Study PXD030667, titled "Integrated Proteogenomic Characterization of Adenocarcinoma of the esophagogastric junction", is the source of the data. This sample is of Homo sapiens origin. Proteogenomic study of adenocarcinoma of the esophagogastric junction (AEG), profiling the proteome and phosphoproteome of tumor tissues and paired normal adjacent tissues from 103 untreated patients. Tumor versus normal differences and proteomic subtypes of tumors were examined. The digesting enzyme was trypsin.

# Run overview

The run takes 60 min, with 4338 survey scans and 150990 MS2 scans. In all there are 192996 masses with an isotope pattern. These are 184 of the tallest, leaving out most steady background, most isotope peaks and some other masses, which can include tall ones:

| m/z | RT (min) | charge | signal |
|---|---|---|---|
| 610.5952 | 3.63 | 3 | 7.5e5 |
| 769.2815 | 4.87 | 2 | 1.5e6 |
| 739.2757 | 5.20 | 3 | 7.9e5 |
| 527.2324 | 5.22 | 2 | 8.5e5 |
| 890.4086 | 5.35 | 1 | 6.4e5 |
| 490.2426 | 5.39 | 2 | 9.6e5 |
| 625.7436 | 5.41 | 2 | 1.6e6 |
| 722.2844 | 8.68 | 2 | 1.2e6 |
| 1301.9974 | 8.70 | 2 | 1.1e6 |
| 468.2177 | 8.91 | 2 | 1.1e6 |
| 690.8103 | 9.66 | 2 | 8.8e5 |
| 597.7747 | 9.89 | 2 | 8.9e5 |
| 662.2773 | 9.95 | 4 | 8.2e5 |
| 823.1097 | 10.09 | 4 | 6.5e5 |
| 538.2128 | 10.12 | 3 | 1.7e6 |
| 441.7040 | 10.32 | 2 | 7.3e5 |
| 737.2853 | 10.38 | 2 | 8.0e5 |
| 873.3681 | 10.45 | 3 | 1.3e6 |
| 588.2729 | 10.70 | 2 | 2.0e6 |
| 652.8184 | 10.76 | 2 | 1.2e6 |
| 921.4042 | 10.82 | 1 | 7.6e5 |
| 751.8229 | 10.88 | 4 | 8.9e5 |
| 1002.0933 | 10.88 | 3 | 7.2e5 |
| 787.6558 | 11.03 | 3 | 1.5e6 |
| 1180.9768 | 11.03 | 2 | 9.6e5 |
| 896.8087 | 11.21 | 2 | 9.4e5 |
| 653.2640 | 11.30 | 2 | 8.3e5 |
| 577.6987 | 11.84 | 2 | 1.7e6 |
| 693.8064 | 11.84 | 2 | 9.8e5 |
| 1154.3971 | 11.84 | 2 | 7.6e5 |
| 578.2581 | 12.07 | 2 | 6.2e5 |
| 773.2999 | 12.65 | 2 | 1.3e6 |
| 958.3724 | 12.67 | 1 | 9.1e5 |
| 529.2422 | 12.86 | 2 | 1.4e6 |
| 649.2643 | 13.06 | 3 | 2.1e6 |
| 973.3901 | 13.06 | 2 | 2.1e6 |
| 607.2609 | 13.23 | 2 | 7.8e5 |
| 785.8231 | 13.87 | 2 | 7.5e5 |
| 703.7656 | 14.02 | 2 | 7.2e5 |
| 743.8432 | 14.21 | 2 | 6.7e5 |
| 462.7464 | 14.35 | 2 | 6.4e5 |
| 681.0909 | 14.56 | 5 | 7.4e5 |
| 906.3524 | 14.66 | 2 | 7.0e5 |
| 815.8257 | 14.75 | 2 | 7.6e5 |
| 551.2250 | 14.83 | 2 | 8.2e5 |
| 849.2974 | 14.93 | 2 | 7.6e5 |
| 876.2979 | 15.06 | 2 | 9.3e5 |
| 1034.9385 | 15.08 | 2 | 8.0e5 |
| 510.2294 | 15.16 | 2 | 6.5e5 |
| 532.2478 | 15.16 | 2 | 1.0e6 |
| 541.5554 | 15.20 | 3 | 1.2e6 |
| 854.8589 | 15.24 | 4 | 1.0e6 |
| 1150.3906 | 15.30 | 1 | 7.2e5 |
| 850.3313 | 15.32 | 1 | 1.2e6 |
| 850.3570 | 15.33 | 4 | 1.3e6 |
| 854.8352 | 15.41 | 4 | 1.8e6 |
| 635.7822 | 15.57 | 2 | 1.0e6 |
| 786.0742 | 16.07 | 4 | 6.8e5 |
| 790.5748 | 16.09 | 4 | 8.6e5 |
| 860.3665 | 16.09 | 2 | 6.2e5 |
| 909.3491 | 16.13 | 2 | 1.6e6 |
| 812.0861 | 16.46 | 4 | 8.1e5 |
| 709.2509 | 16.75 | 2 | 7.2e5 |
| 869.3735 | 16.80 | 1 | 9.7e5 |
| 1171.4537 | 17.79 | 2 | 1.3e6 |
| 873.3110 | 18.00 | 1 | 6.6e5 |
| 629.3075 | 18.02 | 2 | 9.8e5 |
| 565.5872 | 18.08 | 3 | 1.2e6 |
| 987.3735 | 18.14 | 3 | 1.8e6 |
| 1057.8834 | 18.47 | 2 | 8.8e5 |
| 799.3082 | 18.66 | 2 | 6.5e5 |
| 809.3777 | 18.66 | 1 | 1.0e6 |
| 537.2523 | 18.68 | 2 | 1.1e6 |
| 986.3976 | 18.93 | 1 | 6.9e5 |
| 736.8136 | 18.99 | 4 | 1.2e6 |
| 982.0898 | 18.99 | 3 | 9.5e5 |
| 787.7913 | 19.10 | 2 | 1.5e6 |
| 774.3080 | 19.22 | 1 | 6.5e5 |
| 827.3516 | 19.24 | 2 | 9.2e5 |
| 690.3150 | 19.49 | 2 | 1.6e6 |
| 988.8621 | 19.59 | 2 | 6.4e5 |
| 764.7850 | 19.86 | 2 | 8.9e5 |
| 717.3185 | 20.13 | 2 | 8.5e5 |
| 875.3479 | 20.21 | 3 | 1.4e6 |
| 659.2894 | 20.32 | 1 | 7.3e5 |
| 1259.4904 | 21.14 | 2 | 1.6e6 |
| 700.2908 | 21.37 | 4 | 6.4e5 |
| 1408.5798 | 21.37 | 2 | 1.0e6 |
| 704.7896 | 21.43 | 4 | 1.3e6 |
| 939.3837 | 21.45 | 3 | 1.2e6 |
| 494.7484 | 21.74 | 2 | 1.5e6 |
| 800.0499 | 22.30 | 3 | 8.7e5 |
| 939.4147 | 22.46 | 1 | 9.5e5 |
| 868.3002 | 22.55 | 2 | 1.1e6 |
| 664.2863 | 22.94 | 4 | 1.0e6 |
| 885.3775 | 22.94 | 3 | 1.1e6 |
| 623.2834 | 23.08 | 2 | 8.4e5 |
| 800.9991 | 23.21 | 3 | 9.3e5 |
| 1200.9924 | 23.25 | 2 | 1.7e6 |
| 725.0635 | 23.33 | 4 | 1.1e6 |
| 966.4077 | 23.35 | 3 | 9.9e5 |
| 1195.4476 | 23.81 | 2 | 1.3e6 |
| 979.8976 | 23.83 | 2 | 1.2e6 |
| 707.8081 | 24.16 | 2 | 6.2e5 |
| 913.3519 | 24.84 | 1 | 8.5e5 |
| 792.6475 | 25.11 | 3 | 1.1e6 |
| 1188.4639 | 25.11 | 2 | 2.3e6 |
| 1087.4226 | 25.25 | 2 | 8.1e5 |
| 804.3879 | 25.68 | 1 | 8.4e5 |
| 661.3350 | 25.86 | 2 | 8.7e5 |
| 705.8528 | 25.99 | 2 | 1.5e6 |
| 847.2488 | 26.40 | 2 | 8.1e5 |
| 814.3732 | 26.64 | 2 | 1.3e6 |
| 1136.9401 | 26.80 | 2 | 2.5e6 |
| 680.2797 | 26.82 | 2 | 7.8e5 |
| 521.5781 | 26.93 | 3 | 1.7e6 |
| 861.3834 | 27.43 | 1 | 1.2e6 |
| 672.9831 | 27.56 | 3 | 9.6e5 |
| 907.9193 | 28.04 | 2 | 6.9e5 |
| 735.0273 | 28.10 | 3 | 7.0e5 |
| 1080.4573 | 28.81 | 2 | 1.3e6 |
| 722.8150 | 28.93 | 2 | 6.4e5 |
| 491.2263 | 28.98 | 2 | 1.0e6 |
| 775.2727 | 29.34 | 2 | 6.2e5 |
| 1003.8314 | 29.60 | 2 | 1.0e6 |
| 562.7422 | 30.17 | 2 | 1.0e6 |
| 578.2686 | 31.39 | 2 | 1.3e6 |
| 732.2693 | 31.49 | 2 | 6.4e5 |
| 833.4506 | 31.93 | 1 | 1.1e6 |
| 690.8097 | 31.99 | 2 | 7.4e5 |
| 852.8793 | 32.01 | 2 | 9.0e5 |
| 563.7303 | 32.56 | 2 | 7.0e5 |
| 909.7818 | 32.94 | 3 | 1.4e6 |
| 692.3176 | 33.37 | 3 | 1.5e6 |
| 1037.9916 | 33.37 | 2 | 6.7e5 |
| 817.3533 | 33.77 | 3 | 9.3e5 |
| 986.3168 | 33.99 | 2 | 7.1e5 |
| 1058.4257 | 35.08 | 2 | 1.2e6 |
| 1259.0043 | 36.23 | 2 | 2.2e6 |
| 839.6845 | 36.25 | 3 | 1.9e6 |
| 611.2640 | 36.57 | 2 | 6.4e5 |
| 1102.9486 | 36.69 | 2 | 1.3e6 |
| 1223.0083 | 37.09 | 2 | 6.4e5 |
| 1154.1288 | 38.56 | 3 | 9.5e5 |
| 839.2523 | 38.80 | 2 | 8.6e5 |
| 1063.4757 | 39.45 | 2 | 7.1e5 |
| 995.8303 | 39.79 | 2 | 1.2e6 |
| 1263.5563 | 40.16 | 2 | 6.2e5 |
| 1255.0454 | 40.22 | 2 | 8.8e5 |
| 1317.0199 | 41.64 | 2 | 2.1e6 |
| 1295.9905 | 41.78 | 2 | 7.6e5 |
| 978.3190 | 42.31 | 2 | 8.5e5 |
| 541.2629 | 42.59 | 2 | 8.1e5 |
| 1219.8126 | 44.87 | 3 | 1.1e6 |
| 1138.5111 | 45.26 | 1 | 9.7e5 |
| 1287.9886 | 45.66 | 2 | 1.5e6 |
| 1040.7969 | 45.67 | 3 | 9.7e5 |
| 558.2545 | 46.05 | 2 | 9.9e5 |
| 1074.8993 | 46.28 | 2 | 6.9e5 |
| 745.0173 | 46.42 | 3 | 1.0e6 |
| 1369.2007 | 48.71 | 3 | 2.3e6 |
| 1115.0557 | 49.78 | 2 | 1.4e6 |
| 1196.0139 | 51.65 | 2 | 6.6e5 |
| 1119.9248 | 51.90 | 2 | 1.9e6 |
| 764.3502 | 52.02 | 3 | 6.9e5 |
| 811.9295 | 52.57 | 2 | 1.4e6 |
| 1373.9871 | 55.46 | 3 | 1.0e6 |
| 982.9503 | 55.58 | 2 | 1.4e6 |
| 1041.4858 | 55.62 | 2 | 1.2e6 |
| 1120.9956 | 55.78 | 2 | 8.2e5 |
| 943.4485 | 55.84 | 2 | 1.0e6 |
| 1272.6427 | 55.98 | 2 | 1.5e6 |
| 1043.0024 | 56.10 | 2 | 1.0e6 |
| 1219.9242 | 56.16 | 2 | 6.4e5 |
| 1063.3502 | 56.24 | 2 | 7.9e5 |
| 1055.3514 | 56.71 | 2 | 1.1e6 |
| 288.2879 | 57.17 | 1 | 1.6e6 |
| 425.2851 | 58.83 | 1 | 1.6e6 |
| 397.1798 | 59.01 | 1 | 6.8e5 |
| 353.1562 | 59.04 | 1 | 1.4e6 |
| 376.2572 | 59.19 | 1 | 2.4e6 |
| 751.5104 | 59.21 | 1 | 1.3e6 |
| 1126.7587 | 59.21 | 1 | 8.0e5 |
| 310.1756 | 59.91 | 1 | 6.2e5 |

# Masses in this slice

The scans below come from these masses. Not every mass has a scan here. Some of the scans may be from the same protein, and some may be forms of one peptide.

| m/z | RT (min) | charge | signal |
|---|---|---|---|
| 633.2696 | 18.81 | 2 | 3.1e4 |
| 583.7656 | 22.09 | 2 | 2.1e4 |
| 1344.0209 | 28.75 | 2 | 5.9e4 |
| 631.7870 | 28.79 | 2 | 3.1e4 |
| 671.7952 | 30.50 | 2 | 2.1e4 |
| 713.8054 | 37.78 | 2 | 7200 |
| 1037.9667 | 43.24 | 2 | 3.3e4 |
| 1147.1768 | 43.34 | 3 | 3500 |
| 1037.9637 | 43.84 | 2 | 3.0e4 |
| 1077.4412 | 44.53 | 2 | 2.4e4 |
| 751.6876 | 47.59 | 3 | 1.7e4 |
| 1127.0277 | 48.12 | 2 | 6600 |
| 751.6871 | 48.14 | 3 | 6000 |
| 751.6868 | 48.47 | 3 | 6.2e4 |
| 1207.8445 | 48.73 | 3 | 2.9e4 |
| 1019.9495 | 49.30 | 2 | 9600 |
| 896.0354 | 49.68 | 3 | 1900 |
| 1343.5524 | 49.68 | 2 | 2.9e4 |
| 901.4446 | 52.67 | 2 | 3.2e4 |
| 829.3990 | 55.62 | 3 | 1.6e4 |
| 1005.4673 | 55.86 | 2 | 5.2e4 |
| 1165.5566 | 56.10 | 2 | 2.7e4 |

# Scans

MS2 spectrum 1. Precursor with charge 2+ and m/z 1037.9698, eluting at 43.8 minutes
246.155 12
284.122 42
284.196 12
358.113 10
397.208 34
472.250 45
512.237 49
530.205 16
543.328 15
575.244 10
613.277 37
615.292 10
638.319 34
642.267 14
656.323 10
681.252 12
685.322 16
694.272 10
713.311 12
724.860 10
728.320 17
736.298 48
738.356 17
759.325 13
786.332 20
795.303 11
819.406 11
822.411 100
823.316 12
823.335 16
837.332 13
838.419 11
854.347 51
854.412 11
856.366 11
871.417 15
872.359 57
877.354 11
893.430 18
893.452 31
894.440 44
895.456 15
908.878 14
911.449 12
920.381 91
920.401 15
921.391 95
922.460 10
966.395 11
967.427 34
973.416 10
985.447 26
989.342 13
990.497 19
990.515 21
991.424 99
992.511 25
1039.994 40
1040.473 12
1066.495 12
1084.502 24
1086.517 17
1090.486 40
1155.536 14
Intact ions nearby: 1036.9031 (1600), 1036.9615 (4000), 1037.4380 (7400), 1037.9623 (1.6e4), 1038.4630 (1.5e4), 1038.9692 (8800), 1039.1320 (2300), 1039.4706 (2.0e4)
Ranked matches:
- DPALDTN[Deamidated]GSLVAPSPS[Phospho]PEAR, probability 0.90
From: LIM domain-binding protein 3 (LDB3, O75112)
Matched peaks: {"246.155": "y2", "284.122": "b3", "284.196": "int(LVA)", "397.208": "b4", "472.250": "y4", "512.237": "b5", "613.277": "b6", "638.319": "y6-H3PO4", "728.320": "b7", "736.298": "y6", "822.411": "y8-H3PO4", "823.335": "y7", "854.347": "b9-H2O", "872.359": "b9", "893.452": "y9-H3PO4", "920.381": "y8", "921.391": "y8+i", "967.427": "b10-H2O", "973.416": "y9-H2O", "985.447": "b10", "991.424": "y9", "992.511": "y10-H3PO4", "1066.495": "b11-H2O", "1084.502": "b11", "1090.486": "y10", "1155.536": "b12"}

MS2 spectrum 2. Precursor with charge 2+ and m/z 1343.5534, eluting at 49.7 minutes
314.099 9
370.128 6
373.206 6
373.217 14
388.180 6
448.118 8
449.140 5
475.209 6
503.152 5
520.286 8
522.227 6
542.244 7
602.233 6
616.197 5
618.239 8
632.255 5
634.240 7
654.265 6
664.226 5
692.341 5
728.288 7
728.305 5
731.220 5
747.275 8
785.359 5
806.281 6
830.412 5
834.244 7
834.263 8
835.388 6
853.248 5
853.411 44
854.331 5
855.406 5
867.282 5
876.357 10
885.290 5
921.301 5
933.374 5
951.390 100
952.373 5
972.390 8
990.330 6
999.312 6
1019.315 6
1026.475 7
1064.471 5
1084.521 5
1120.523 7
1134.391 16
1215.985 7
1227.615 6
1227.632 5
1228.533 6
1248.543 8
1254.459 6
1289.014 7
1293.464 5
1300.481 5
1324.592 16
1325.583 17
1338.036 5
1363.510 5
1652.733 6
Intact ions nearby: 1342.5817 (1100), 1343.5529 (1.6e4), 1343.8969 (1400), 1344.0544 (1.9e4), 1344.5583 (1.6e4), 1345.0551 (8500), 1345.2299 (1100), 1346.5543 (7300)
Ranked matches:
- EDEEEDSSNVDLPYIPAENS[Phospho]PTR, probability 0.90
From: ATP-dependent RNA helicase DDX42 (DDX42, Q86XP3)
Matched peaks: {"373.217": "y3", "388.180": "int(SSNV)", "503.152": "b4", "654.265": "y5", "834.263": "b7", "853.411": "y8-H3PO4", "854.331": "y7", "921.301": "b8", "933.374": "y8-H2O", "951.390": "y8", "1064.471": "y9", "1134.391": "b10", "1324.592": "y11"}

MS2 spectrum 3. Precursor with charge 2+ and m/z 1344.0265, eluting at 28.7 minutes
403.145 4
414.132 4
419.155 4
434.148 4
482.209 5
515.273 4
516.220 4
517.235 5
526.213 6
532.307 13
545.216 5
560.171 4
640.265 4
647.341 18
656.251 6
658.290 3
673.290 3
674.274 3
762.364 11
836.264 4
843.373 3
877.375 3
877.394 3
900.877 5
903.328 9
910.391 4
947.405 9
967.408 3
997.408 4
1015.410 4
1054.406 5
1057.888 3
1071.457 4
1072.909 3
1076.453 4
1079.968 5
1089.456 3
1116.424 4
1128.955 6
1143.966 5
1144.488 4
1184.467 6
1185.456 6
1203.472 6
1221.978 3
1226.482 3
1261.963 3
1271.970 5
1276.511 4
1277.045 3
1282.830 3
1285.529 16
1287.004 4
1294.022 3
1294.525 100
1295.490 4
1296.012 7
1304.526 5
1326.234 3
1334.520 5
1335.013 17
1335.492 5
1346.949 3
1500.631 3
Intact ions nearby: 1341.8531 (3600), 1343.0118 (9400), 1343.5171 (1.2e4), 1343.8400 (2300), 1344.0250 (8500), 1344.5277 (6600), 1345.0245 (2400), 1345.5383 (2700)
Ranked matches: unassigned

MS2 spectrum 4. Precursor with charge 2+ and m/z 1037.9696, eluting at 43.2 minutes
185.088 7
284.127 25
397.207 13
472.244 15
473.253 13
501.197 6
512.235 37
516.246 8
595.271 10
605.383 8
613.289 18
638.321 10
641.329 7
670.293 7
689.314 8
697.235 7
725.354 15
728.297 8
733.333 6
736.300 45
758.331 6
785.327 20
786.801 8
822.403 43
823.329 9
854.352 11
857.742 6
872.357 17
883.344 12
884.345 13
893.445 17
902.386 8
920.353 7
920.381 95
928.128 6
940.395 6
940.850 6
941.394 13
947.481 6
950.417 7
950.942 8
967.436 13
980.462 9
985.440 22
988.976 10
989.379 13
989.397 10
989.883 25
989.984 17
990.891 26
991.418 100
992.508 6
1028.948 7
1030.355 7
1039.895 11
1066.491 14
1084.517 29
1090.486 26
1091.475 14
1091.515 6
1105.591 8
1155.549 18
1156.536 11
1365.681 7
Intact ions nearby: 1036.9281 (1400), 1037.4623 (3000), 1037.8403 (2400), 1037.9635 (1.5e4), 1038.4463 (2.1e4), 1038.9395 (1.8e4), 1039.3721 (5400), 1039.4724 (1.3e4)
The same precursor as scan 1. Recurring here: scan 1's b11, b12, y4, y6, y7, y8, y9 and y10.
Ranked matches:
- DPALDTN[Deamidated]GSLVAPSPS[Phospho]PEAR, probability 0.90
From: LIM domain-binding protein 3 (LDB3, O75112)
Matched peaks: {"185.088": "a2", "284.127": "b3", "397.207": "b4", "472.244": "y4", "512.235": "b5", "595.271": "b6-H2O", "613.289": "b6", "638.321": "y6-H3PO4", "725.354": "y7-H3PO4", "728.297": "b7", "736.300": "y6", "785.327": "b8", "822.403": "y8-H3PO4", "823.329": "y7", "854.352": "b9-H2O", "872.357": "b9", "893.445": "y9-H3PO4", "902.386": "y8-H2O", "920.381": "y8", "967.436": "b10-H2O", "980.462": "y19(2+)", "985.440": "b10", "988.976": "parent-H3PO4(2+)", "991.418": "y9", "992.508": "y10-H3PO4", "1028.948": "parent-H2O(2+)", "1066.491": "b11-H2O", "1084.517": "b11", "1090.486": "y10", "1105.591": "y11-H3PO4", "1155.549": "b12"}

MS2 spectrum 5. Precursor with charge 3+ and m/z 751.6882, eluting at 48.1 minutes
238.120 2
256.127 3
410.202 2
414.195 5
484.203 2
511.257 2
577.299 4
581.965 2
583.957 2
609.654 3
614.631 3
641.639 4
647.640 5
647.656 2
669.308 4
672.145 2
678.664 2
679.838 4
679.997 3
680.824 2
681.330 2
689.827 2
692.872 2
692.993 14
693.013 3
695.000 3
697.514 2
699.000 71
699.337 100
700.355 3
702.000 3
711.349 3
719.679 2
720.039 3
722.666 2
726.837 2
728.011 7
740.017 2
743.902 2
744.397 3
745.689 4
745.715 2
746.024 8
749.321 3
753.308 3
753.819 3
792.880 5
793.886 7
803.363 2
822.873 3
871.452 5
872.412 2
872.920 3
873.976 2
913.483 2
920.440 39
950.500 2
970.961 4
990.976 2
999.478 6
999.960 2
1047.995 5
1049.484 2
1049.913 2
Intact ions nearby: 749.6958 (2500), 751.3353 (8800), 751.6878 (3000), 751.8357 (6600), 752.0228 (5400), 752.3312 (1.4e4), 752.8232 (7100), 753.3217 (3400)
Ranked matches:
- ASPGTPGTPELRPTFS[Phospho]PAFSR, probability 0.85
- none of these, probability 0.15
From: LIM domain-binding protein 3 (LDB3, O75112)
Matched peaks: {"238.120": "b3-H2O", "256.127": "b3", "410.202": "int(PGTPG)", "414.195": "b5", "511.257": "b6", "577.299": "y5", "669.308": "b8", "679.838": "y11(2+)", "699.000": "y19(3+)", "699.337": "y19(3+)+i", "728.011": "y20(3+)", "743.902": "y13-H3PO4(2+)", "744.397": "y13-H3PO4(2+)+i", "745.689": "parent-H2O(3+)", "746.024": "parent-NH3(3+)", "792.880": "y13(2+)", "871.452": "y16-H3PO4(2+)", "920.440": "y16(2+)", "950.500": "y18-H3PO4(2+)", "970.961": "y17(2+)", "990.976": "b20-H3PO4(2+)", "999.478": "y18(2+)", "1047.995": "y19(2+)"}

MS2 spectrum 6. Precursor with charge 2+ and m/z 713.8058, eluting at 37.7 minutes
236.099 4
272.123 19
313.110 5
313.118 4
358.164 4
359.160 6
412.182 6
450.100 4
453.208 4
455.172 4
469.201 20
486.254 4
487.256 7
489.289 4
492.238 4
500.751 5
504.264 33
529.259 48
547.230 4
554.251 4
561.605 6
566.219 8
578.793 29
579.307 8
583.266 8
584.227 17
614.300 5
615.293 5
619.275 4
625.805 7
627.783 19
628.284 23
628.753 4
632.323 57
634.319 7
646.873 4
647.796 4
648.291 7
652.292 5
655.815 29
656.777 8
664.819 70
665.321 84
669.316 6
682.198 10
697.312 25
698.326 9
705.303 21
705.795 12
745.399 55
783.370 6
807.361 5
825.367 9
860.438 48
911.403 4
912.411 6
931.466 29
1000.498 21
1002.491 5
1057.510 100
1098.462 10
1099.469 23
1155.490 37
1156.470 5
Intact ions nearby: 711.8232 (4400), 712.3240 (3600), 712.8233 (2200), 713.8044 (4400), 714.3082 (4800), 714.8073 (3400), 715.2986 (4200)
Ranked matches:
- GDVGS[Phospho]ADIQDLEK, probability 0.99
From: Signal recognition particle receptor subunit beta (SRPRB, Q9Y5M8)
Matched peaks: {"272.123": "b3", "469.201": "b6-H3PO4", "486.254": "y4-H2O", "500.751": "y9-H3PO4(2+)", "504.264": "y4", "529.259": "y10-H3PO4(2+)", "578.793": "y11-H3PO4(2+)", "584.227": "b7-H3PO4", "615.293": "y5-NH3", "619.275": "y11-NH3(2+)", "627.783": "y11(2+)", "628.284": "y11(2+)+i", "632.323": "y5", "664.819": "parent-H3PO4(2+)", "665.321": "parent-H3PO4(2+)+i", "682.198": "b7", "697.312": "b8-H3PO4", "705.303": "parent-NH3(2+)", "745.399": "y6", "825.367": "b9-H3PO4", "860.438": "y7", "931.466": "y8", "1000.498": "y9-H3PO4", "1057.510": "y10-H3PO4", "1098.462": "y9", "1155.490": "y10"}

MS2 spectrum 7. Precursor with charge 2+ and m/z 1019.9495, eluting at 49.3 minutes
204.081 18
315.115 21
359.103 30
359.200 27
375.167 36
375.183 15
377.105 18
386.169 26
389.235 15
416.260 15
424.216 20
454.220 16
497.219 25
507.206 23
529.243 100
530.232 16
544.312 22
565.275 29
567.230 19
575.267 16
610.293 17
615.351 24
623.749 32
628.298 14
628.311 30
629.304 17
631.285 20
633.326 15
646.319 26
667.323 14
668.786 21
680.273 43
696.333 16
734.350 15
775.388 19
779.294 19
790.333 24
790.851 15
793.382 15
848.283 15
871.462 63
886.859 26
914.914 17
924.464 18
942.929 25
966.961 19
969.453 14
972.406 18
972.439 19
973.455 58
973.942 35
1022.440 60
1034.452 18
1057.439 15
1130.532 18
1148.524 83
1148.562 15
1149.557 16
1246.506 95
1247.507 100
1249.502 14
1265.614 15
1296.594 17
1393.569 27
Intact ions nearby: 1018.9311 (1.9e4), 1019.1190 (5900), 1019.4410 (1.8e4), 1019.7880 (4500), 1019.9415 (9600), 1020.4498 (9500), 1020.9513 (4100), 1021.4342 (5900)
Ranked matches:
- AC[Carbamidomethyl]TLTVFPPEENPGS[Phospho]PSR, probability 0.85
- none of these, probability 0.15
From: Kelch-like protein 9 (KLHL9, Q9P2J3)
Matched peaks: {"204.081": "a2", "315.115": "b3-H2O", "359.200": "y3", "375.167": "int(C[Carbamidomethyl]TL)", "529.243": "b5-H2O", "623.749": "y11(2+)", "628.311": "b6-H2O", "646.319": "b6", "680.273": "y6", "696.333": "y7-H3PO4", "775.388": "b7-H2O", "793.382": "b7", "1148.524": "y11-H3PO4", "1246.506": "y11", "1247.507": "y11+i", "1393.569": "y12"}

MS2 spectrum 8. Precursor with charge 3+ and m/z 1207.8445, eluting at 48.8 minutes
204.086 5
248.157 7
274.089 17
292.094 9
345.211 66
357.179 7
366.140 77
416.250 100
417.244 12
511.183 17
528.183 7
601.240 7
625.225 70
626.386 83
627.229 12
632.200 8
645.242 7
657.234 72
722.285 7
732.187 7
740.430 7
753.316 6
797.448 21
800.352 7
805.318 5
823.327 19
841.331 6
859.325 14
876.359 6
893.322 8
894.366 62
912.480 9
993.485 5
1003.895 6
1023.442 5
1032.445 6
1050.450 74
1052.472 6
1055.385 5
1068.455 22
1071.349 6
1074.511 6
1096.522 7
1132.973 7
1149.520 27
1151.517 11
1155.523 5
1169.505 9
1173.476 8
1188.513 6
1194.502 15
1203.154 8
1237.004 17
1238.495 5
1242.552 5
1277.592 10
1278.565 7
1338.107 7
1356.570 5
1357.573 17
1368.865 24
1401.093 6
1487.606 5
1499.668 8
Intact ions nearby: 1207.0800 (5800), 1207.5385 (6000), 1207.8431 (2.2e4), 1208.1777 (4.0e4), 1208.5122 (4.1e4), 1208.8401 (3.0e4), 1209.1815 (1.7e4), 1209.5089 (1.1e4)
Ranked matches:
- YM[Oxidation]AENPTAGVVQEEEEDNLEYDS[Phospho]DGNPIAPTK, probability 0.98
From: ATP-dependent RNA helicase DDX42 (DDX42, Q86XP3)
Matched peaks: {"248.157": "y2", "345.211": "y3", "357.179": "int(VQE)", "416.250": "y4", "511.183": "b4", "625.225": "b5", "626.386": "y6", "722.285": "b6", "740.430": "y7", "797.448": "y8", "800.352": "y14(2+)", "805.318": "b7-H2O", "823.327": "b7", "876.359": "b8-H2O", "894.366": "b8", "912.480": "y9", "1032.445": "b10-H2O", "1050.450": "b10", "1096.522": "y11-H3PO4", "1149.520": "b11", "1194.502": "y11", "1237.004": "y21(2+)", "1277.592": "b12", "1357.573": "y12"}

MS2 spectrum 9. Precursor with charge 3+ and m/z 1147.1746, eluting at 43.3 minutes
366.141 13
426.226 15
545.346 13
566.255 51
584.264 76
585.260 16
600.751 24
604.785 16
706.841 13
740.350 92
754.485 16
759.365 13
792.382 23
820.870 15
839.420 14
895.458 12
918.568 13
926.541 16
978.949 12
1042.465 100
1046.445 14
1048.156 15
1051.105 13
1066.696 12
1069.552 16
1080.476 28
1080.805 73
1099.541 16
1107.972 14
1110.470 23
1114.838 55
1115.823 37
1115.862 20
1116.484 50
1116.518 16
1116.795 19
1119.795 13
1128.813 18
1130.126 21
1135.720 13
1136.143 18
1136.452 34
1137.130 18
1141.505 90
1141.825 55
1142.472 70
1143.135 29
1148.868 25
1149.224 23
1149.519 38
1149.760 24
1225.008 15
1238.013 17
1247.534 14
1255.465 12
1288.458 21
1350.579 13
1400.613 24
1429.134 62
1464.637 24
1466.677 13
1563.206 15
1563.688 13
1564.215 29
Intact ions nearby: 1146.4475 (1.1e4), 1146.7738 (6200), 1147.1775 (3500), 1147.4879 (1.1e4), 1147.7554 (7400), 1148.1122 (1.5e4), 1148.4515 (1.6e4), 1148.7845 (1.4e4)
Ranked matches:
- AENPTAGVVQEEEEDNLEY[Phospho]DSDGNPIAPTKK, probability 0.30
- AENPTAGVVQEEEEDNLEYDS[Phospho]DGNPIAPTKK, probability 0.30
- none of these, probability 0.40
Localization is not certain.
From: ATP-dependent RNA helicase DDX42 (DDX42, Q86XP3), if the peptide is right
Matched peaks (top candidate): {"566.255": "b6-H2O", "584.264": "b6", "740.350": "b8", "754.485": "y7", "839.420": "b9", "978.949": "y17(2+)", "1042.465": "y28(3+)", "1080.476": "y29(3+)", "1080.805": "y29(3+)+i", "1107.972": "y19(2+)", "1141.505": "parent-NH3(3+)", "1350.579": "y23(2+)", "1563.206": "y28(2+)"}

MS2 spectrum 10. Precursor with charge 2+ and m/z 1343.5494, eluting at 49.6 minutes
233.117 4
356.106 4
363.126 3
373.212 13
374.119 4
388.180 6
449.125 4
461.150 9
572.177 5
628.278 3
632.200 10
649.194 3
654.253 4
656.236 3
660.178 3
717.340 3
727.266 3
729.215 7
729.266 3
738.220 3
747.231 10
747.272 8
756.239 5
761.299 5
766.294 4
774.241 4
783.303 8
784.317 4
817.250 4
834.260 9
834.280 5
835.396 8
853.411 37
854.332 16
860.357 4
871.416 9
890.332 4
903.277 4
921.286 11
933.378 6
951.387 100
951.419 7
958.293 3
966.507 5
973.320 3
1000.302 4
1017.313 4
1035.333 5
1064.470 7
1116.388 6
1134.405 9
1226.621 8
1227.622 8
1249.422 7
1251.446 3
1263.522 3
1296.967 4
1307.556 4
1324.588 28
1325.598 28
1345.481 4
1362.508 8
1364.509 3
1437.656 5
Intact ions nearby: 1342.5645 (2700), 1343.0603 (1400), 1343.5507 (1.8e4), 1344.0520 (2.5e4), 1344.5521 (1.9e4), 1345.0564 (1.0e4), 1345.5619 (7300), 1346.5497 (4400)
The same precursor as scan 2 and at about the same time. Recurring here: scan 2's b8, b10, y3, y5, y7, y8, y9 and y11.
Ranked matches:
- EDEEEDSSNVDLPYIPAENS[Phospho]PTR, probability 0.98
From: ATP-dependent RNA helicase DDX42 (DDX42, Q86XP3)
Matched peaks: {"356.106": "b3-H2O", "373.212": "y3", "374.119": "b3", "388.180": "int(SSNV)", "461.150": "int(EEDS)", "632.200": "b5", "654.253": "y5", "729.215": "b6-H2O", "747.231": "b6", "783.303": "y6", "834.260": "b7", "853.411": "y8-H3PO4", "854.332": "y7", "903.277": "b8-H2O", "921.286": "b8", "933.378": "y8-H2O", "951.387": "y8", "966.507": "y9-H3PO4", "1017.313": "b9-H2O", "1035.333": "b9", "1064.470": "y9", "1116.388": "b10-H2O", "1134.405": "b10", "1226.621": "y11-H3PO4", "1227.622": "y11-H3PO4+i", "1249.422": "b11", "1307.556": "y11-NH3", "1324.588": "y11", "1325.598": "y11+i", "1345.481": "b12-NH3", "1362.508": "b12", "1437.656": "y12"}

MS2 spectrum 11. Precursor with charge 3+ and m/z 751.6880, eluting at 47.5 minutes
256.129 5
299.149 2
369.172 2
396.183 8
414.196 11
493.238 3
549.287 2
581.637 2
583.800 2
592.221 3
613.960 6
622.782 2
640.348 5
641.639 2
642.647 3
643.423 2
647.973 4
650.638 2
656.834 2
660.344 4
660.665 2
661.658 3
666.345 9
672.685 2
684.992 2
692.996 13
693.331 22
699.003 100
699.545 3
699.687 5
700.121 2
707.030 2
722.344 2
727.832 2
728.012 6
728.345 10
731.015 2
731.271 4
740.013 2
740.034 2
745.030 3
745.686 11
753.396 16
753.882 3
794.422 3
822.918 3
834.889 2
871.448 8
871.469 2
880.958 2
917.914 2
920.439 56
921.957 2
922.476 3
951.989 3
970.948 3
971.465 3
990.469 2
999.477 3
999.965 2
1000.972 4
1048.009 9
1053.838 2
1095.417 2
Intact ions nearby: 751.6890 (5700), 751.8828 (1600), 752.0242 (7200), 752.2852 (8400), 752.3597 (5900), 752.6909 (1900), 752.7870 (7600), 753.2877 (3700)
Same precursor as scan 5. The peaks in common include scan 5's b3, b5, y16(2+), y17(2+), y18(2+), y19(2+), y19(3+) and y20(3+).
Ranked matches:
- ASPGTPGTPELRPTFS[Phospho]PAFSR, probability 0.65
- ASPGTPGT[Phospho]PELRPTFSPAFSR, probability 0.15
- ASPGTPGTPELRPTFSPAFS[Phospho]R, probability 0.05
Localization is not certain.
From: LIM domain-binding protein 3 (LDB3, O75112)
Matched peaks (top candidate): {"256.129": "b3", "396.183": "b5-H2O", "414.196": "b5", "493.238": "b6-H2O", "699.003": "y19(3+)", "728.012": "y20(3+)", "728.345": "y20(3+)+i", "745.686": "parent-H2O(3+)", "794.422": "y14-H3PO4(2+)", "822.918": "y15-H3PO4(2+)", "834.889": "y14-NH3(2+)", "871.448": "y16-H3PO4(2+)", "920.439": "y16(2+)", "970.948": "y17(2+)", "990.469": "y18-H2O(2+)", "999.477": "y18(2+)", "1048.009": "y19(2+)"}

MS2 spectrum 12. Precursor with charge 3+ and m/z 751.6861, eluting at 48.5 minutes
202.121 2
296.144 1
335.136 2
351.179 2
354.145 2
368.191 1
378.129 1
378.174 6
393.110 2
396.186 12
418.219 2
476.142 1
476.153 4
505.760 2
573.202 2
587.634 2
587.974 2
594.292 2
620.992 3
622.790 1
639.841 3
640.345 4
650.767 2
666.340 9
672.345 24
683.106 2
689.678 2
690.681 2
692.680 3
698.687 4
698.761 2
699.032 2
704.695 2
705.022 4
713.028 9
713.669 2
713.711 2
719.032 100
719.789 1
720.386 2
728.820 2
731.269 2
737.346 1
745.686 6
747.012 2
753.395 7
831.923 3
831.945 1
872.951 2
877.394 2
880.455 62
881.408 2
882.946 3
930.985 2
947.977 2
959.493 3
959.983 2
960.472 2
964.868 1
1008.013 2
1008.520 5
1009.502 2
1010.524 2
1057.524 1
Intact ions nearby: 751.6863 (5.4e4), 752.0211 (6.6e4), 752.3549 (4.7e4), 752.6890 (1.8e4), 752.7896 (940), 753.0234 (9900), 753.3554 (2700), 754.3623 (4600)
Ranked matches:
- AS[Phospho]PGTPGTPELRPTFSPAFSR, probability 0.85
- none of these, probability 0.15
From: LIM domain-binding protein 3 (LDB3, O75112)
Matched peaks: {"393.110": "b4", "396.186": "b5-H3PO4", "476.153": "b5-H2O", "573.202": "b6-H2O", "622.790": "b12(2+)", "639.841": "y11(2+)", "640.345": "y11(2+)+i", "672.345": "y19(3+)", "719.032": "parent-H3PO4(3+)", "731.269": "b8-H2O", "745.686": "parent-H2O(3+)", "831.923": "y15(2+)", "877.394": "b10-H3PO4", "880.455": "y16(2+)", "930.985": "y17(2+)", "959.493": "y18(2+)", "1008.013": "y19(2+)", "1008.520": "y19(2+)+i", "1009.502": "y9"}

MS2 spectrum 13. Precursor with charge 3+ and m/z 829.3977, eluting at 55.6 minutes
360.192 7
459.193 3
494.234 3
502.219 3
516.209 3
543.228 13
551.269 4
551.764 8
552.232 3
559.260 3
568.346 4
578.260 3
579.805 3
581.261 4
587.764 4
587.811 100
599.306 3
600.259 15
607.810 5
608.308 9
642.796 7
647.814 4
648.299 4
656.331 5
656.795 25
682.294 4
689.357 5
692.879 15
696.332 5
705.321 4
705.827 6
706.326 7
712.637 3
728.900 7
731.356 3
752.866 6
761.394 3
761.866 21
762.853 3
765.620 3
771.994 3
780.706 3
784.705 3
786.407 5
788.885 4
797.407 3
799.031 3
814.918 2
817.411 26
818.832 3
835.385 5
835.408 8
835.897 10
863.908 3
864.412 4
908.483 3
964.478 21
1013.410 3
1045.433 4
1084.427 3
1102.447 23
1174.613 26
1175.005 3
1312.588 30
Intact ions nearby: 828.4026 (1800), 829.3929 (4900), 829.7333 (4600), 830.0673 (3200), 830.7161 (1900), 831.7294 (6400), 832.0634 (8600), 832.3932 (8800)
Ranked matches:
- REPESPPAS[Phospho]APIPLFGADTIGQR, probability 0.70
- REPES[Phospho]PPASAPIPLFGADTIGQR, probability 0.30
Localization is not certain.
From: Tetratricopeptide repeat protein 28 (TTC28, Q96AY4)
Matched peaks (top candidate): {"360.192": "y3", "494.234": "b4-H2O", "516.209": "b9(2+)", "551.269": "b11-H3PO4(2+)", "568.346": "int(PIPLF)", "581.261": "b5-H2O", "587.811": "y11(2+)", "600.259": "b11(2+)", "607.810": "b12-H3PO4(2+)", "656.331": "b13-H3PO4(2+)", "656.795": "b12(2+)", "689.357": "y6", "692.879": "y13(2+)", "696.332": "b6", "705.321": "b13(2+)", "705.827": "b13(2+)+i", "706.326": "b13(2+)+2i", "752.866": "b14-H2O(2+)", "761.866": "b14(2+)", "786.407": "b15-H3PO4(2+)", "814.918": "b16-H3PO4(2+)", "817.411": "y8", "835.408": "b15(2+)", "863.908": "b16(2+)", "864.412": "b8", "964.478": "y9", "1013.410": "b9-H2O", "1084.427": "b10-H2O", "1102.447": "b10", "1174.613": "y11", "1312.588": "b12"}

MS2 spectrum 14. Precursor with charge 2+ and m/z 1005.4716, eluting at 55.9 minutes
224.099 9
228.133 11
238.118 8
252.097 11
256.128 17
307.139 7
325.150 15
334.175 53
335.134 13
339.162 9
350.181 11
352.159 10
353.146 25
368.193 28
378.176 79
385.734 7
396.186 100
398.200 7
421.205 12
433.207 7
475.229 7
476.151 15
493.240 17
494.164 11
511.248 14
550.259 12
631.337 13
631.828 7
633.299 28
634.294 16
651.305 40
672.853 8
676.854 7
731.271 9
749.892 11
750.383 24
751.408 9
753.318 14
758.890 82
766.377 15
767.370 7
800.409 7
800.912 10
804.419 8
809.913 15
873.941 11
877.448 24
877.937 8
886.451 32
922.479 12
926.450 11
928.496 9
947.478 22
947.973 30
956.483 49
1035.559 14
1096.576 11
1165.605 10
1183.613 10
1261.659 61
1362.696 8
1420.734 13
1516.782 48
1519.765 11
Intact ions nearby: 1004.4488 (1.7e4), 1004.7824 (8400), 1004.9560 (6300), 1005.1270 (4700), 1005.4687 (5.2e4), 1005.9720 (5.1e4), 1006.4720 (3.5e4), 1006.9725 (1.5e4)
Against scan 5, the neutral mass is about 243.11 Da lighter. Recurring here: that scan's b3. Moved by the same mass, divided by the ion's charge: that scan's y5 to 334.175 (y3 here), y19(2+) to 926.450 (y17(2+) here).
Ranked matches:
- ASPGT[Phospho]PGTPELRPTFSPAF, probability 0.65
- AS[Phospho]PGTPGTPELRPTFSPAF, probability 0.35
Localization is not certain.
From: LIM domain-binding protein 3 (LDB3, O75112)
Matched peaks (top candidate): {"228.133": "a3", "238.118": "b3-H2O", "256.128": "b3", "334.175": "y3", "396.186": "b5-H3PO4", "421.205": "y4", "433.207": "int(PTFS)", "476.151": "b5-H2O", "493.240": "b6-H3PO4", "494.164": "b5", "550.259": "b7-H3PO4", "631.337": "y11(2+)", "651.305": "b8-H3PO4", "672.853": "b14-H3PO4(2+)", "731.271": "b8-H2O", "749.892": "y14-H2O(2+)", "750.383": "y14-NH3(2+)", "758.890": "y14(2+)", "766.377": "y7", "800.409": "y15-H3PO4(2+)", "800.912": "y15-H3PO4(2+)+i", "873.941": "b18-H3PO4(2+)", "877.448": "y17-H3PO4(2+)", "922.479": "y8", "926.450": "y17(2+)", "956.483": "parent-H3PO4(2+)", "1035.559": "y9", "1261.659": "y11", "1362.696": "y12", "1516.782": "y14"}

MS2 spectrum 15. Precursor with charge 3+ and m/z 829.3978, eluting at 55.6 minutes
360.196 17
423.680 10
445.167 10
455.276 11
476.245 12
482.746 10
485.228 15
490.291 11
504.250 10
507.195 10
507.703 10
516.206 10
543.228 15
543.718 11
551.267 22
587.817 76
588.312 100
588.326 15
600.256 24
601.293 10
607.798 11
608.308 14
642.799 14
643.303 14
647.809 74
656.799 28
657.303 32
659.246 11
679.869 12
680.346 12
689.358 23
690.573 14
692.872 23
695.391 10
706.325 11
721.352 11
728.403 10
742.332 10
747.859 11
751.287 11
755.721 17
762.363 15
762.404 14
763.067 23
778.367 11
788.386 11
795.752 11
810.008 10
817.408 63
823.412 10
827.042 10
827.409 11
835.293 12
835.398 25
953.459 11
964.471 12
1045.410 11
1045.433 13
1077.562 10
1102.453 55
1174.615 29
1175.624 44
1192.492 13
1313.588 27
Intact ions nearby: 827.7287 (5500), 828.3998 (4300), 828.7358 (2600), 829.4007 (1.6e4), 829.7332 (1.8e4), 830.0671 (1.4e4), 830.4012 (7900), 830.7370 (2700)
Ranked matches:
- REPES[Phospho]PPASAPIPLFGADTIGQR, probability 0.80
- REPESPPAS[Phospho]APIPLFGADTIGQR, probability 0.10
Localization is not certain.
From: Tetratricopeptide repeat protein 28 (TTC28, Q96AY4)
Matched peaks (top candidate): {"360.196": "y3", "482.746": "y9(2+)", "507.703": "b9-NH3(2+)", "516.206": "b9(2+)", "543.228": "b10-NH3(2+)", "551.267": "b11-H3PO4(2+)", "587.817": "y11(2+)", "600.256": "b11(2+)", "601.293": "int(PLFGAD)", "607.798": "b12-H3PO4(2+)", "656.799": "b12(2+)", "657.303": "b12(2+)+i", "689.358": "y6", "692.872": "y13(2+)", "728.403": "y14(2+)", "817.408": "y8", "823.412": "parent-H2O(3+)", "835.398": "b15(2+)", "964.471": "y9", "1077.562": "y10", "1102.453": "b10", "1174.615": "y11"}

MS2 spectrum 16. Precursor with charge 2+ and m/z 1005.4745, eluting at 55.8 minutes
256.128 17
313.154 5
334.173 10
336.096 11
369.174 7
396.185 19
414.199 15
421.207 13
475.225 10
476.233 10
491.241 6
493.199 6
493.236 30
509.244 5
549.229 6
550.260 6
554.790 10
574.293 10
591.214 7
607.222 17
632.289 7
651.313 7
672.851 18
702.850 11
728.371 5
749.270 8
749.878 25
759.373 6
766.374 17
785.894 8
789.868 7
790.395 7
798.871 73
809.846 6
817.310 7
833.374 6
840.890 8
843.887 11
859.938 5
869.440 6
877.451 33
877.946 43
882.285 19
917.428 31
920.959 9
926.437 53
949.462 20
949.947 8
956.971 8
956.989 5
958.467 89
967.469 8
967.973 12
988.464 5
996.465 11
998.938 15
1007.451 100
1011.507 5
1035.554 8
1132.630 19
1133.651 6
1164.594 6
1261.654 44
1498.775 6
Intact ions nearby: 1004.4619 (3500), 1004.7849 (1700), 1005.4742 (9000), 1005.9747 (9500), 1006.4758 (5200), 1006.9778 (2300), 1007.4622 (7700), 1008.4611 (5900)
Against scan 5, the neutral mass is about 243.11 Da lighter. Recurring here: scan 5's b3 and b5. Moved by the same mass, divided by the ion's charge: that scan's y16(2+) to 798.871 (y14(2+) here), y19(2+) to 926.437 (y17(2+) here).
Ranked matches:
- ASPGTPGT[Phospho]PELRPTFSPAF, probability 0.99
From: LIM domain-binding protein 3 (LDB3, O75112)
Matched peaks: {"256.128": "b3", "313.154": "b4", "334.173": "y3", "336.096": "int(PGT[Phospho])", "396.185": "b5-H2O", "414.199": "b5", "421.207": "y4", "493.236": "b6-H2O", "550.260": "b7-H2O", "574.293": "y10-NH3(2+)", "591.214": "int(PGTPGT[Phospho])", "651.313": "b8-H3PO4", "672.851": "b14-H3PO4(2+)", "749.878": "y14-H3PO4(2+)", "766.374": "y7", "789.868": "y14-H2O(2+)", "798.871": "y14(2+)", "840.890": "y15-NH3(2+)", "877.451": "y17-H3PO4(2+)", "877.946": "y17-H3PO4(2+)+i", "917.428": "y17-H2O(2+)", "920.959": "y18-H3PO4(2+)", "926.437": "y17(2+)", "996.465": "parent-H2O(2+)", "1035.554": "y9", "1164.594": "y10", "1261.654": "y11", "1498.775": "y14-H3PO4"}

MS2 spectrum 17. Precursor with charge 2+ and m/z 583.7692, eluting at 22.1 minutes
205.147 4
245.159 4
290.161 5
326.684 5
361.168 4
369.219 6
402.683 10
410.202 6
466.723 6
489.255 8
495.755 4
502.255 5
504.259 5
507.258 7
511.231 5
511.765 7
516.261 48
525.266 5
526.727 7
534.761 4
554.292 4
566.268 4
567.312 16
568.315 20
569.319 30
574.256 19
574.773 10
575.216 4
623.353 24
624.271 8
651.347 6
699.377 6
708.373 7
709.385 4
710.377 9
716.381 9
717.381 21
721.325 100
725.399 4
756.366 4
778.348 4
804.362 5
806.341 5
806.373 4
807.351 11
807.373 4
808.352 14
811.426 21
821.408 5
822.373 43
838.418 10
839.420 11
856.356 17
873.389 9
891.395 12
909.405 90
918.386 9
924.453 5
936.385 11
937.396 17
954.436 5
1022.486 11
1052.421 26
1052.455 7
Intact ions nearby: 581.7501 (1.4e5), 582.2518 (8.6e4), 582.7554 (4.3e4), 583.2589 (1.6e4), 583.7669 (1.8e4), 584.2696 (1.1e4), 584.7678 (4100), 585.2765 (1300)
Ranked matches:
- GSISTPNS[Phospho]PVK, probability 0.85
- none of these, probability 0.15
From: Tetratricopeptide repeat protein 28 (TTC28, Q96AY4)
Matched peaks: {"361.168": "y6(2+)", "402.683": "y7-H2O(2+)", "525.266": "b6-H2O", "574.773": "parent-H2O(2+)", "575.216": "int(PNS[Phospho]PV)", "623.353": "y6-H3PO4", "624.271": "y5", "721.325": "y6", "804.362": "y7-H2O", "811.426": "y8-H3PO4", "822.373": "y7", "891.395": "y8-H2O", "909.405": "y8", "1022.486": "y9"}

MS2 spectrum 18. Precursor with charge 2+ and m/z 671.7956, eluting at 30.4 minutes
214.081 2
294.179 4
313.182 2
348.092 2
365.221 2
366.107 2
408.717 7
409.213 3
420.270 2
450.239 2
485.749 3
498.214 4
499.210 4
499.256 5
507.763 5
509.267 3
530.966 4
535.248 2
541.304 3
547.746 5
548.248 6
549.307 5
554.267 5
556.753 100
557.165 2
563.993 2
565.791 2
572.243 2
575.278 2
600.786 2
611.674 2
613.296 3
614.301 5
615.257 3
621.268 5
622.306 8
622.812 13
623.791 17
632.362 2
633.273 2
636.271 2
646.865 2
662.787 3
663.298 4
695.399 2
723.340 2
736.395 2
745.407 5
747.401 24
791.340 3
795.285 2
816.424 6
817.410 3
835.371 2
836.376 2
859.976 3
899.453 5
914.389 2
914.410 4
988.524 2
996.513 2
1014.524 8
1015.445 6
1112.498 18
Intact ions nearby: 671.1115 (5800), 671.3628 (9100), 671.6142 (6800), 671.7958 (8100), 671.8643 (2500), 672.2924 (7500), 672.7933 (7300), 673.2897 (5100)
Ranked matches:
- TEPTS[Phospho]PTPSAFK, probability 0.99
From: Proline and serine-rich protein 1 (PROSER1, Q86XN7)
Matched peaks: {"294.179": "y2", "348.092": "int(PTS[Phospho]-H2O)", "365.221": "y3", "366.107": "int(PTS[Phospho])", "408.717": "y8-H3PO4(2+)", "498.214": "b5-H3PO4", "507.763": "y10-H3PO4(2+)", "547.746": "y10-H2O(2+)", "548.248": "y10-NH3(2+)", "549.307": "y5", "556.753": "y10(2+)", "621.268": "y11(2+)", "622.812": "parent-H3PO4(2+)", "662.787": "parent-H2O(2+)", "663.298": "parent-NH3(2+)", "747.401": "y7", "816.424": "y8-H3PO4", "914.410": "y8", "1014.524": "y10-H3PO4", "1015.445": "y9", "1112.498": "y10"}

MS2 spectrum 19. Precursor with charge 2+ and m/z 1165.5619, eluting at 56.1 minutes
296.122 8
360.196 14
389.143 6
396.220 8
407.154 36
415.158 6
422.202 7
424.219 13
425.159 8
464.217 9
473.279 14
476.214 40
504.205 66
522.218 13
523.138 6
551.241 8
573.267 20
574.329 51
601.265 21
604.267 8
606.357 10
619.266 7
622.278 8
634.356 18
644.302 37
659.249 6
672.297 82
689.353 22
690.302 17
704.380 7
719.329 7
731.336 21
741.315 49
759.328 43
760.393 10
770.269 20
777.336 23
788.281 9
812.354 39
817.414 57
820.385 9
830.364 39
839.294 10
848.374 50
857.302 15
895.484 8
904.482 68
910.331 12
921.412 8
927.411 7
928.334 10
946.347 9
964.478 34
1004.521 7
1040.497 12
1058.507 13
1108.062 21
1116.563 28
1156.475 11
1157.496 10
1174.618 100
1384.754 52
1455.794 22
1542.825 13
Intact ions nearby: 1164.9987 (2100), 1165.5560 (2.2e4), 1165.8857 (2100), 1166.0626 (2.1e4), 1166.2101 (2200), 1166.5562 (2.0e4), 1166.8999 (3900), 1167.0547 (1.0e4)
Ranked matches:
- EPES[Phospho]PPASAPIPLFGADTIGQR, probability 0.99
From: Tetratricopeptide repeat protein 28 (TTC28, Q96AY4)
Matched peaks: {"360.196": "y3", "424.219": "int(PPASA)", "425.159": "b4-H3PO4", "473.279": "y4", "522.218": "b5-H3PO4", "523.138": "b4", "574.329": "y5", "619.266": "b6-H3PO4", "689.353": "y6", "690.302": "b7-H3PO4", "760.393": "y7", "770.269": "b7-H2O", "777.336": "b8-H3PO4", "788.281": "b7", "817.414": "y8", "848.374": "b9-H3PO4", "857.302": "b8-H2O", "895.484": "y18-H2O(2+)", "904.482": "y18(2+)", "928.334": "b9-H2O", "946.347": "b9", "964.478": "y9", "1058.507": "b11-H3PO4", "1116.563": "parent-H3PO4(2+)", "1156.475": "b11", "1174.618": "y11", "1384.754": "y13", "1455.794": "y14", "1542.825": "y15"}

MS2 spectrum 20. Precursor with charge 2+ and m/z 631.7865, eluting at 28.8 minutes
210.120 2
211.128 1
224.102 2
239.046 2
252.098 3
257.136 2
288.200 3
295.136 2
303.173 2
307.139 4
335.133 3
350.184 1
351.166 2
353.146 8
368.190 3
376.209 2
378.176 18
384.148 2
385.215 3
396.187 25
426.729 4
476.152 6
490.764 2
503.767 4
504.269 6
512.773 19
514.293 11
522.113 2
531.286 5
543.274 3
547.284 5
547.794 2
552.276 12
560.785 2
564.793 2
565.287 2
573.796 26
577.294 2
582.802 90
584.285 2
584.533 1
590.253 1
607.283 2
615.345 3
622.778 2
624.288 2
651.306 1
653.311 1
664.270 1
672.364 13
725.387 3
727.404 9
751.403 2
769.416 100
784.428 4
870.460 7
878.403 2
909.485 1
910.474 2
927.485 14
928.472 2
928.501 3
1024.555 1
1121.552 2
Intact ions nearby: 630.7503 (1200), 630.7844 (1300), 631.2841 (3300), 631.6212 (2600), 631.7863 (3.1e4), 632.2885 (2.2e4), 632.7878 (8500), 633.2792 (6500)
Ranked matches:
- AS[Phospho]PGTPGTPELR, probability 0.99
From: LIM domain-binding protein 3 (LDB3, O75112)
Matched peaks: {"239.046": "b2", "288.200": "y2", "295.136": "b4-H3PO4", "376.209": "y7-H2O(2+)", "385.215": "y7(2+)", "396.187": "b5-H3PO4", "426.729": "y8-H2O(2+)", "476.152": "b5-H2O", "503.767": "y10-H2O(2+)", "504.269": "y10-NH3(2+)", "512.773": "y10(2+)", "514.293": "y4", "547.284": "y11-H3PO4(2+)", "582.802": "parent-H3PO4(2+)", "615.345": "y5", "622.778": "parent-H2O(2+)", "651.306": "b8-H3PO4", "672.364": "y6", "751.403": "y7-H2O", "769.416": "y7", "870.460": "y8", "909.485": "y9-H2O", "910.474": "y9-NH3", "927.485": "y9", "1024.555": "y10"}

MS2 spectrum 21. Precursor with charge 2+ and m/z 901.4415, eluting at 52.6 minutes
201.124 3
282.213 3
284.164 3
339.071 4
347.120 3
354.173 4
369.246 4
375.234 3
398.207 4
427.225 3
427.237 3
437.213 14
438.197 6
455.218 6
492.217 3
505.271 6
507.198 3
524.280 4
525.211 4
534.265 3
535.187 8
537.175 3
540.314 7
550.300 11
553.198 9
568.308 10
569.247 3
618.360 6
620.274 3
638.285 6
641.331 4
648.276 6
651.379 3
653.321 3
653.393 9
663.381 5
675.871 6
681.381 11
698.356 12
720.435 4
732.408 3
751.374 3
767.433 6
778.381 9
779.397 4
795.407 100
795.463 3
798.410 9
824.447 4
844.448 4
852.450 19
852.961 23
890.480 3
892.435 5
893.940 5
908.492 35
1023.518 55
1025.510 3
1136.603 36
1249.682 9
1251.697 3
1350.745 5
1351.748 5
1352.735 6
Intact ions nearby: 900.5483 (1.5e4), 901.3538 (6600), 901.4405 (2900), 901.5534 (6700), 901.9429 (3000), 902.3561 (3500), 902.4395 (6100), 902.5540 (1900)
Ranked matches:
- GNS[Phospho]LTLIDLPGHESLR, probability 0.99
From: Signal recognition particle receptor subunit beta (SRPRB, Q9Y5M8)
Matched peaks: {"201.124": "int(SL)", "339.071": "b3", "354.173": "b4-H3PO4", "375.234": "y3", "455.218": "b5-H3PO4", "535.187": "b5-H2O", "553.198": "b5", "568.308": "b6-H3PO4", "641.331": "y5", "648.276": "b6-H2O", "675.871": "y12(2+)", "698.356": "y6", "732.408": "y13(2+)", "778.381": "y7-NH3", "795.407": "y7", "852.450": "parent-H3PO4(2+)", "890.480": "y8-H2O", "892.435": "parent-H2O(2+)", "908.492": "y8", "1023.518": "y9", "1136.603": "y10", "1249.682": "y11", "1350.745": "y12", "1351.748": "y12+i"}

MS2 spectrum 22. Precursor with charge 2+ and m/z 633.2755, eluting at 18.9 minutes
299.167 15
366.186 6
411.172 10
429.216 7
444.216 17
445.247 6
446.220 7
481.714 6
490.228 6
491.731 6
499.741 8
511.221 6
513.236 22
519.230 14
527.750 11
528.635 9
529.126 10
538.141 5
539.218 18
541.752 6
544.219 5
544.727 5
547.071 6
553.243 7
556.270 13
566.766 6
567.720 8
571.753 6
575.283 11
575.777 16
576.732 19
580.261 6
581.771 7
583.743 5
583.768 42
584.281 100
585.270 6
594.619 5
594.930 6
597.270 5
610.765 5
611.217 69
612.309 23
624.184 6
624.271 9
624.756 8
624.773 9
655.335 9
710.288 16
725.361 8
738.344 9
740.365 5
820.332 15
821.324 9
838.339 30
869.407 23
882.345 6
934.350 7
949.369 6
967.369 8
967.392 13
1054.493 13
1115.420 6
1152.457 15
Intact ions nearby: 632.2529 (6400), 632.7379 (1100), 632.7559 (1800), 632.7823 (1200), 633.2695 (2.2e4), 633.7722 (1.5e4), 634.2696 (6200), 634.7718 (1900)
Ranked matches:
- IGQEQVS[Phospho]PGDR, probability 0.99
From: Zinc finger protein 264 (ZNF264, O43296)
Matched peaks: {"299.167": "b3", "444.216": "y4", "513.236": "y5-H3PO4", "527.750": "y10-H3PO4(2+)", "539.218": "y9-H2O(2+)", "556.270": "b5", "567.720": "y10-H2O(2+)", "576.732": "y10(2+)", "584.281": "parent-H3PO4(2+)", "611.217": "y5", "612.309": "y6-H3PO4", "624.271": "parent-H2O(2+)", "624.773": "parent-NH3(2+)", "655.335": "b6", "710.288": "y6", "740.365": "y7-H3PO4", "820.332": "y7-H2O", "821.324": "y7-NH3", "838.339": "y7", "869.407": "y8-H3PO4", "949.369": "y8-H2O", "967.392": "y8", "1054.493": "y10-H3PO4", "1152.457": "y10"}

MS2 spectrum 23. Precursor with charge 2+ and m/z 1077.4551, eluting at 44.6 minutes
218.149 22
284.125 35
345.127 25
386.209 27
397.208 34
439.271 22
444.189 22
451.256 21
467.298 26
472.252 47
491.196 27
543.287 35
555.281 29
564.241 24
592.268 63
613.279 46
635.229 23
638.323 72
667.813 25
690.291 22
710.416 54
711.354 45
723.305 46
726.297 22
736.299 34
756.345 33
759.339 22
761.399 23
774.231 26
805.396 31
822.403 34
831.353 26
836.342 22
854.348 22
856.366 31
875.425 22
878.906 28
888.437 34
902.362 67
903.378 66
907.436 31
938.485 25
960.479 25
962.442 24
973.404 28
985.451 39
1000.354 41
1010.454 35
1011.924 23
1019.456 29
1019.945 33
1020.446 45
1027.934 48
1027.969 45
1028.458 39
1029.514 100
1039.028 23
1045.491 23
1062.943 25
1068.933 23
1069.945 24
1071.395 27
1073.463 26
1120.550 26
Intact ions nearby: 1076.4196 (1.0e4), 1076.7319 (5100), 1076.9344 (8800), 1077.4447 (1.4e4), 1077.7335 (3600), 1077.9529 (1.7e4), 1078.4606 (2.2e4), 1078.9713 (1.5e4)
Against scan 1, this peptide measures about 78.97 Da heavier. The peaks in common include scan 1's b3, b4, b6, y4 and y6.
Ranked matches:
- DPALDTNGSLVAPS[Phospho]PS[Phospho]PEAR, probability 0.90
From: LIM domain-binding protein 3 (LDB3, O75112)
Matched peaks: {"284.125": "b3", "397.208": "b4", "472.252": "y4", "613.279": "b6", "638.323": "y6-H3PO4", "736.299": "y6", "854.348": "b9-NH3", "902.362": "y8-H3PO4", "973.404": "y9-H3PO4", "1000.354": "y8", "1019.945": "y19(2+)", "1020.446": "y19(2+)+i", "1028.458": "parent-H3PO4(2+)", "1068.933": "parent-NH3(2+)", "1071.395": "y9"}

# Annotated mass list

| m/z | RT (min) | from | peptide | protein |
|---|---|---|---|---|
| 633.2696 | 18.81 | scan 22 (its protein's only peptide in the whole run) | IGQEQVS[Phospho]PGDR | ZNF264 (rests on one peptide) |
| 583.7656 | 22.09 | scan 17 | GSISTPNS[Phospho]PVK | TTC28 |
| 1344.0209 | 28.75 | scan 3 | unassigned | - |
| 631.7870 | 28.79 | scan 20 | AS[Phospho]PGTPGTPELR | LDB3 |
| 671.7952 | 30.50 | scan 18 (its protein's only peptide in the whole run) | TEPTS[Phospho]PTPSAFK | PROSER1 (rests on one peptide) |
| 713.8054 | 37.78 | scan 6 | GDVGS[Phospho]ADIQDLEK | SRPRB |
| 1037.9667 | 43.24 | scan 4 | DPALDTN[Deamidated]GSLVAPSPS[Phospho]PEAR | LDB3 |
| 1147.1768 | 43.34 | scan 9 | AENPTAGVVQEEEEDNLEY[Phospho]DSDGNPIAPTKK (only a guess) | DDX42, if the peptide is right |
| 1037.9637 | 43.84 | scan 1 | DPALDTN[Deamidated]GSLVAPSPS[Phospho]PEAR | LDB3 |
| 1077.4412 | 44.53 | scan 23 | DPALDTNGSLVAPS[Phospho]PS[Phospho]PEAR | LDB3 |
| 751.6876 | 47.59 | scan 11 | ASPGTPGTPELRPTFS[Phospho]PAFSR (site uncertain) | LDB3 |
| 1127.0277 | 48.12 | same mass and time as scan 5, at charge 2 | ASPGTPGTPELRPTFS[Phospho]PAFSR | LDB3 |
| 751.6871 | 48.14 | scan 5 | ASPGTPGTPELRPTFS[Phospho]PAFSR | LDB3 |
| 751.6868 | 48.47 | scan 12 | AS[Phospho]PGTPGTPELRPTFSPAFSR | LDB3 |
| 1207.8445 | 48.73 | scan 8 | YM[Oxidation]AENPTAGVVQEEEEDNLEYDS[Phospho]DGNPIAPTK | DDX42 |
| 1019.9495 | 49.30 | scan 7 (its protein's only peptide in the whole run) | AC[Carbamidomethyl]TLTVFPPEENPGS[Phospho]PSR | KLHL9 (rests on one peptide) |
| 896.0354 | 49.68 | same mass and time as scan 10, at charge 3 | EDEEEDSSNVDLPYIPAENS[Phospho]PTR | DDX42 |
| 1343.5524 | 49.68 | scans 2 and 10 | EDEEEDSSNVDLPYIPAENS[Phospho]PTR | DDX42 |
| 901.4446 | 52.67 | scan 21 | GNS[Phospho]LTLIDLPGHESLR | SRPRB |
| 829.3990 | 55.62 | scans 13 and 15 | REPES[Phospho]PPASAPIPLFGADTIGQR (site uncertain) | TTC28 |
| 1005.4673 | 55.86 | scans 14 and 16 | ASPGTPGT[Phospho]PELRPTFSPAF | LDB3 |
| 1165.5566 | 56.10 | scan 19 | EPES[Phospho]PPASAPIPLFGADTIGQR | TTC28 |

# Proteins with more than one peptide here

- Scans 1, 4, 5, 11, 12, 14, 16, 20 and 23: 4 peptides of LIM domain-binding protein 3 (LDB3, O75112). These scans cover residues 108-148 of its 727 residues.
- Scans 2, 8 and 10: 2 peptides of ATP-dependent RNA helicase DDX42 (DDX42, Q86XP3). These scans cover residues 77-99 and 163-194 of its 938 residues. Scan 9 may belong here too.
- Scans 6 and 21: 2 peptides of Signal recognition particle receptor subunit beta (SRPRB, Q9Y5M8). These scans cover residues 110-125 and 253-265 of its 271 residues.
- Scans 13, 15, 17 and 19: 3 peptides of Tetratricopeptide repeat protein 28 (TTC28, Q96AY4). These scans cover residues 24-46 and 2101-2111 of its 2481 residues.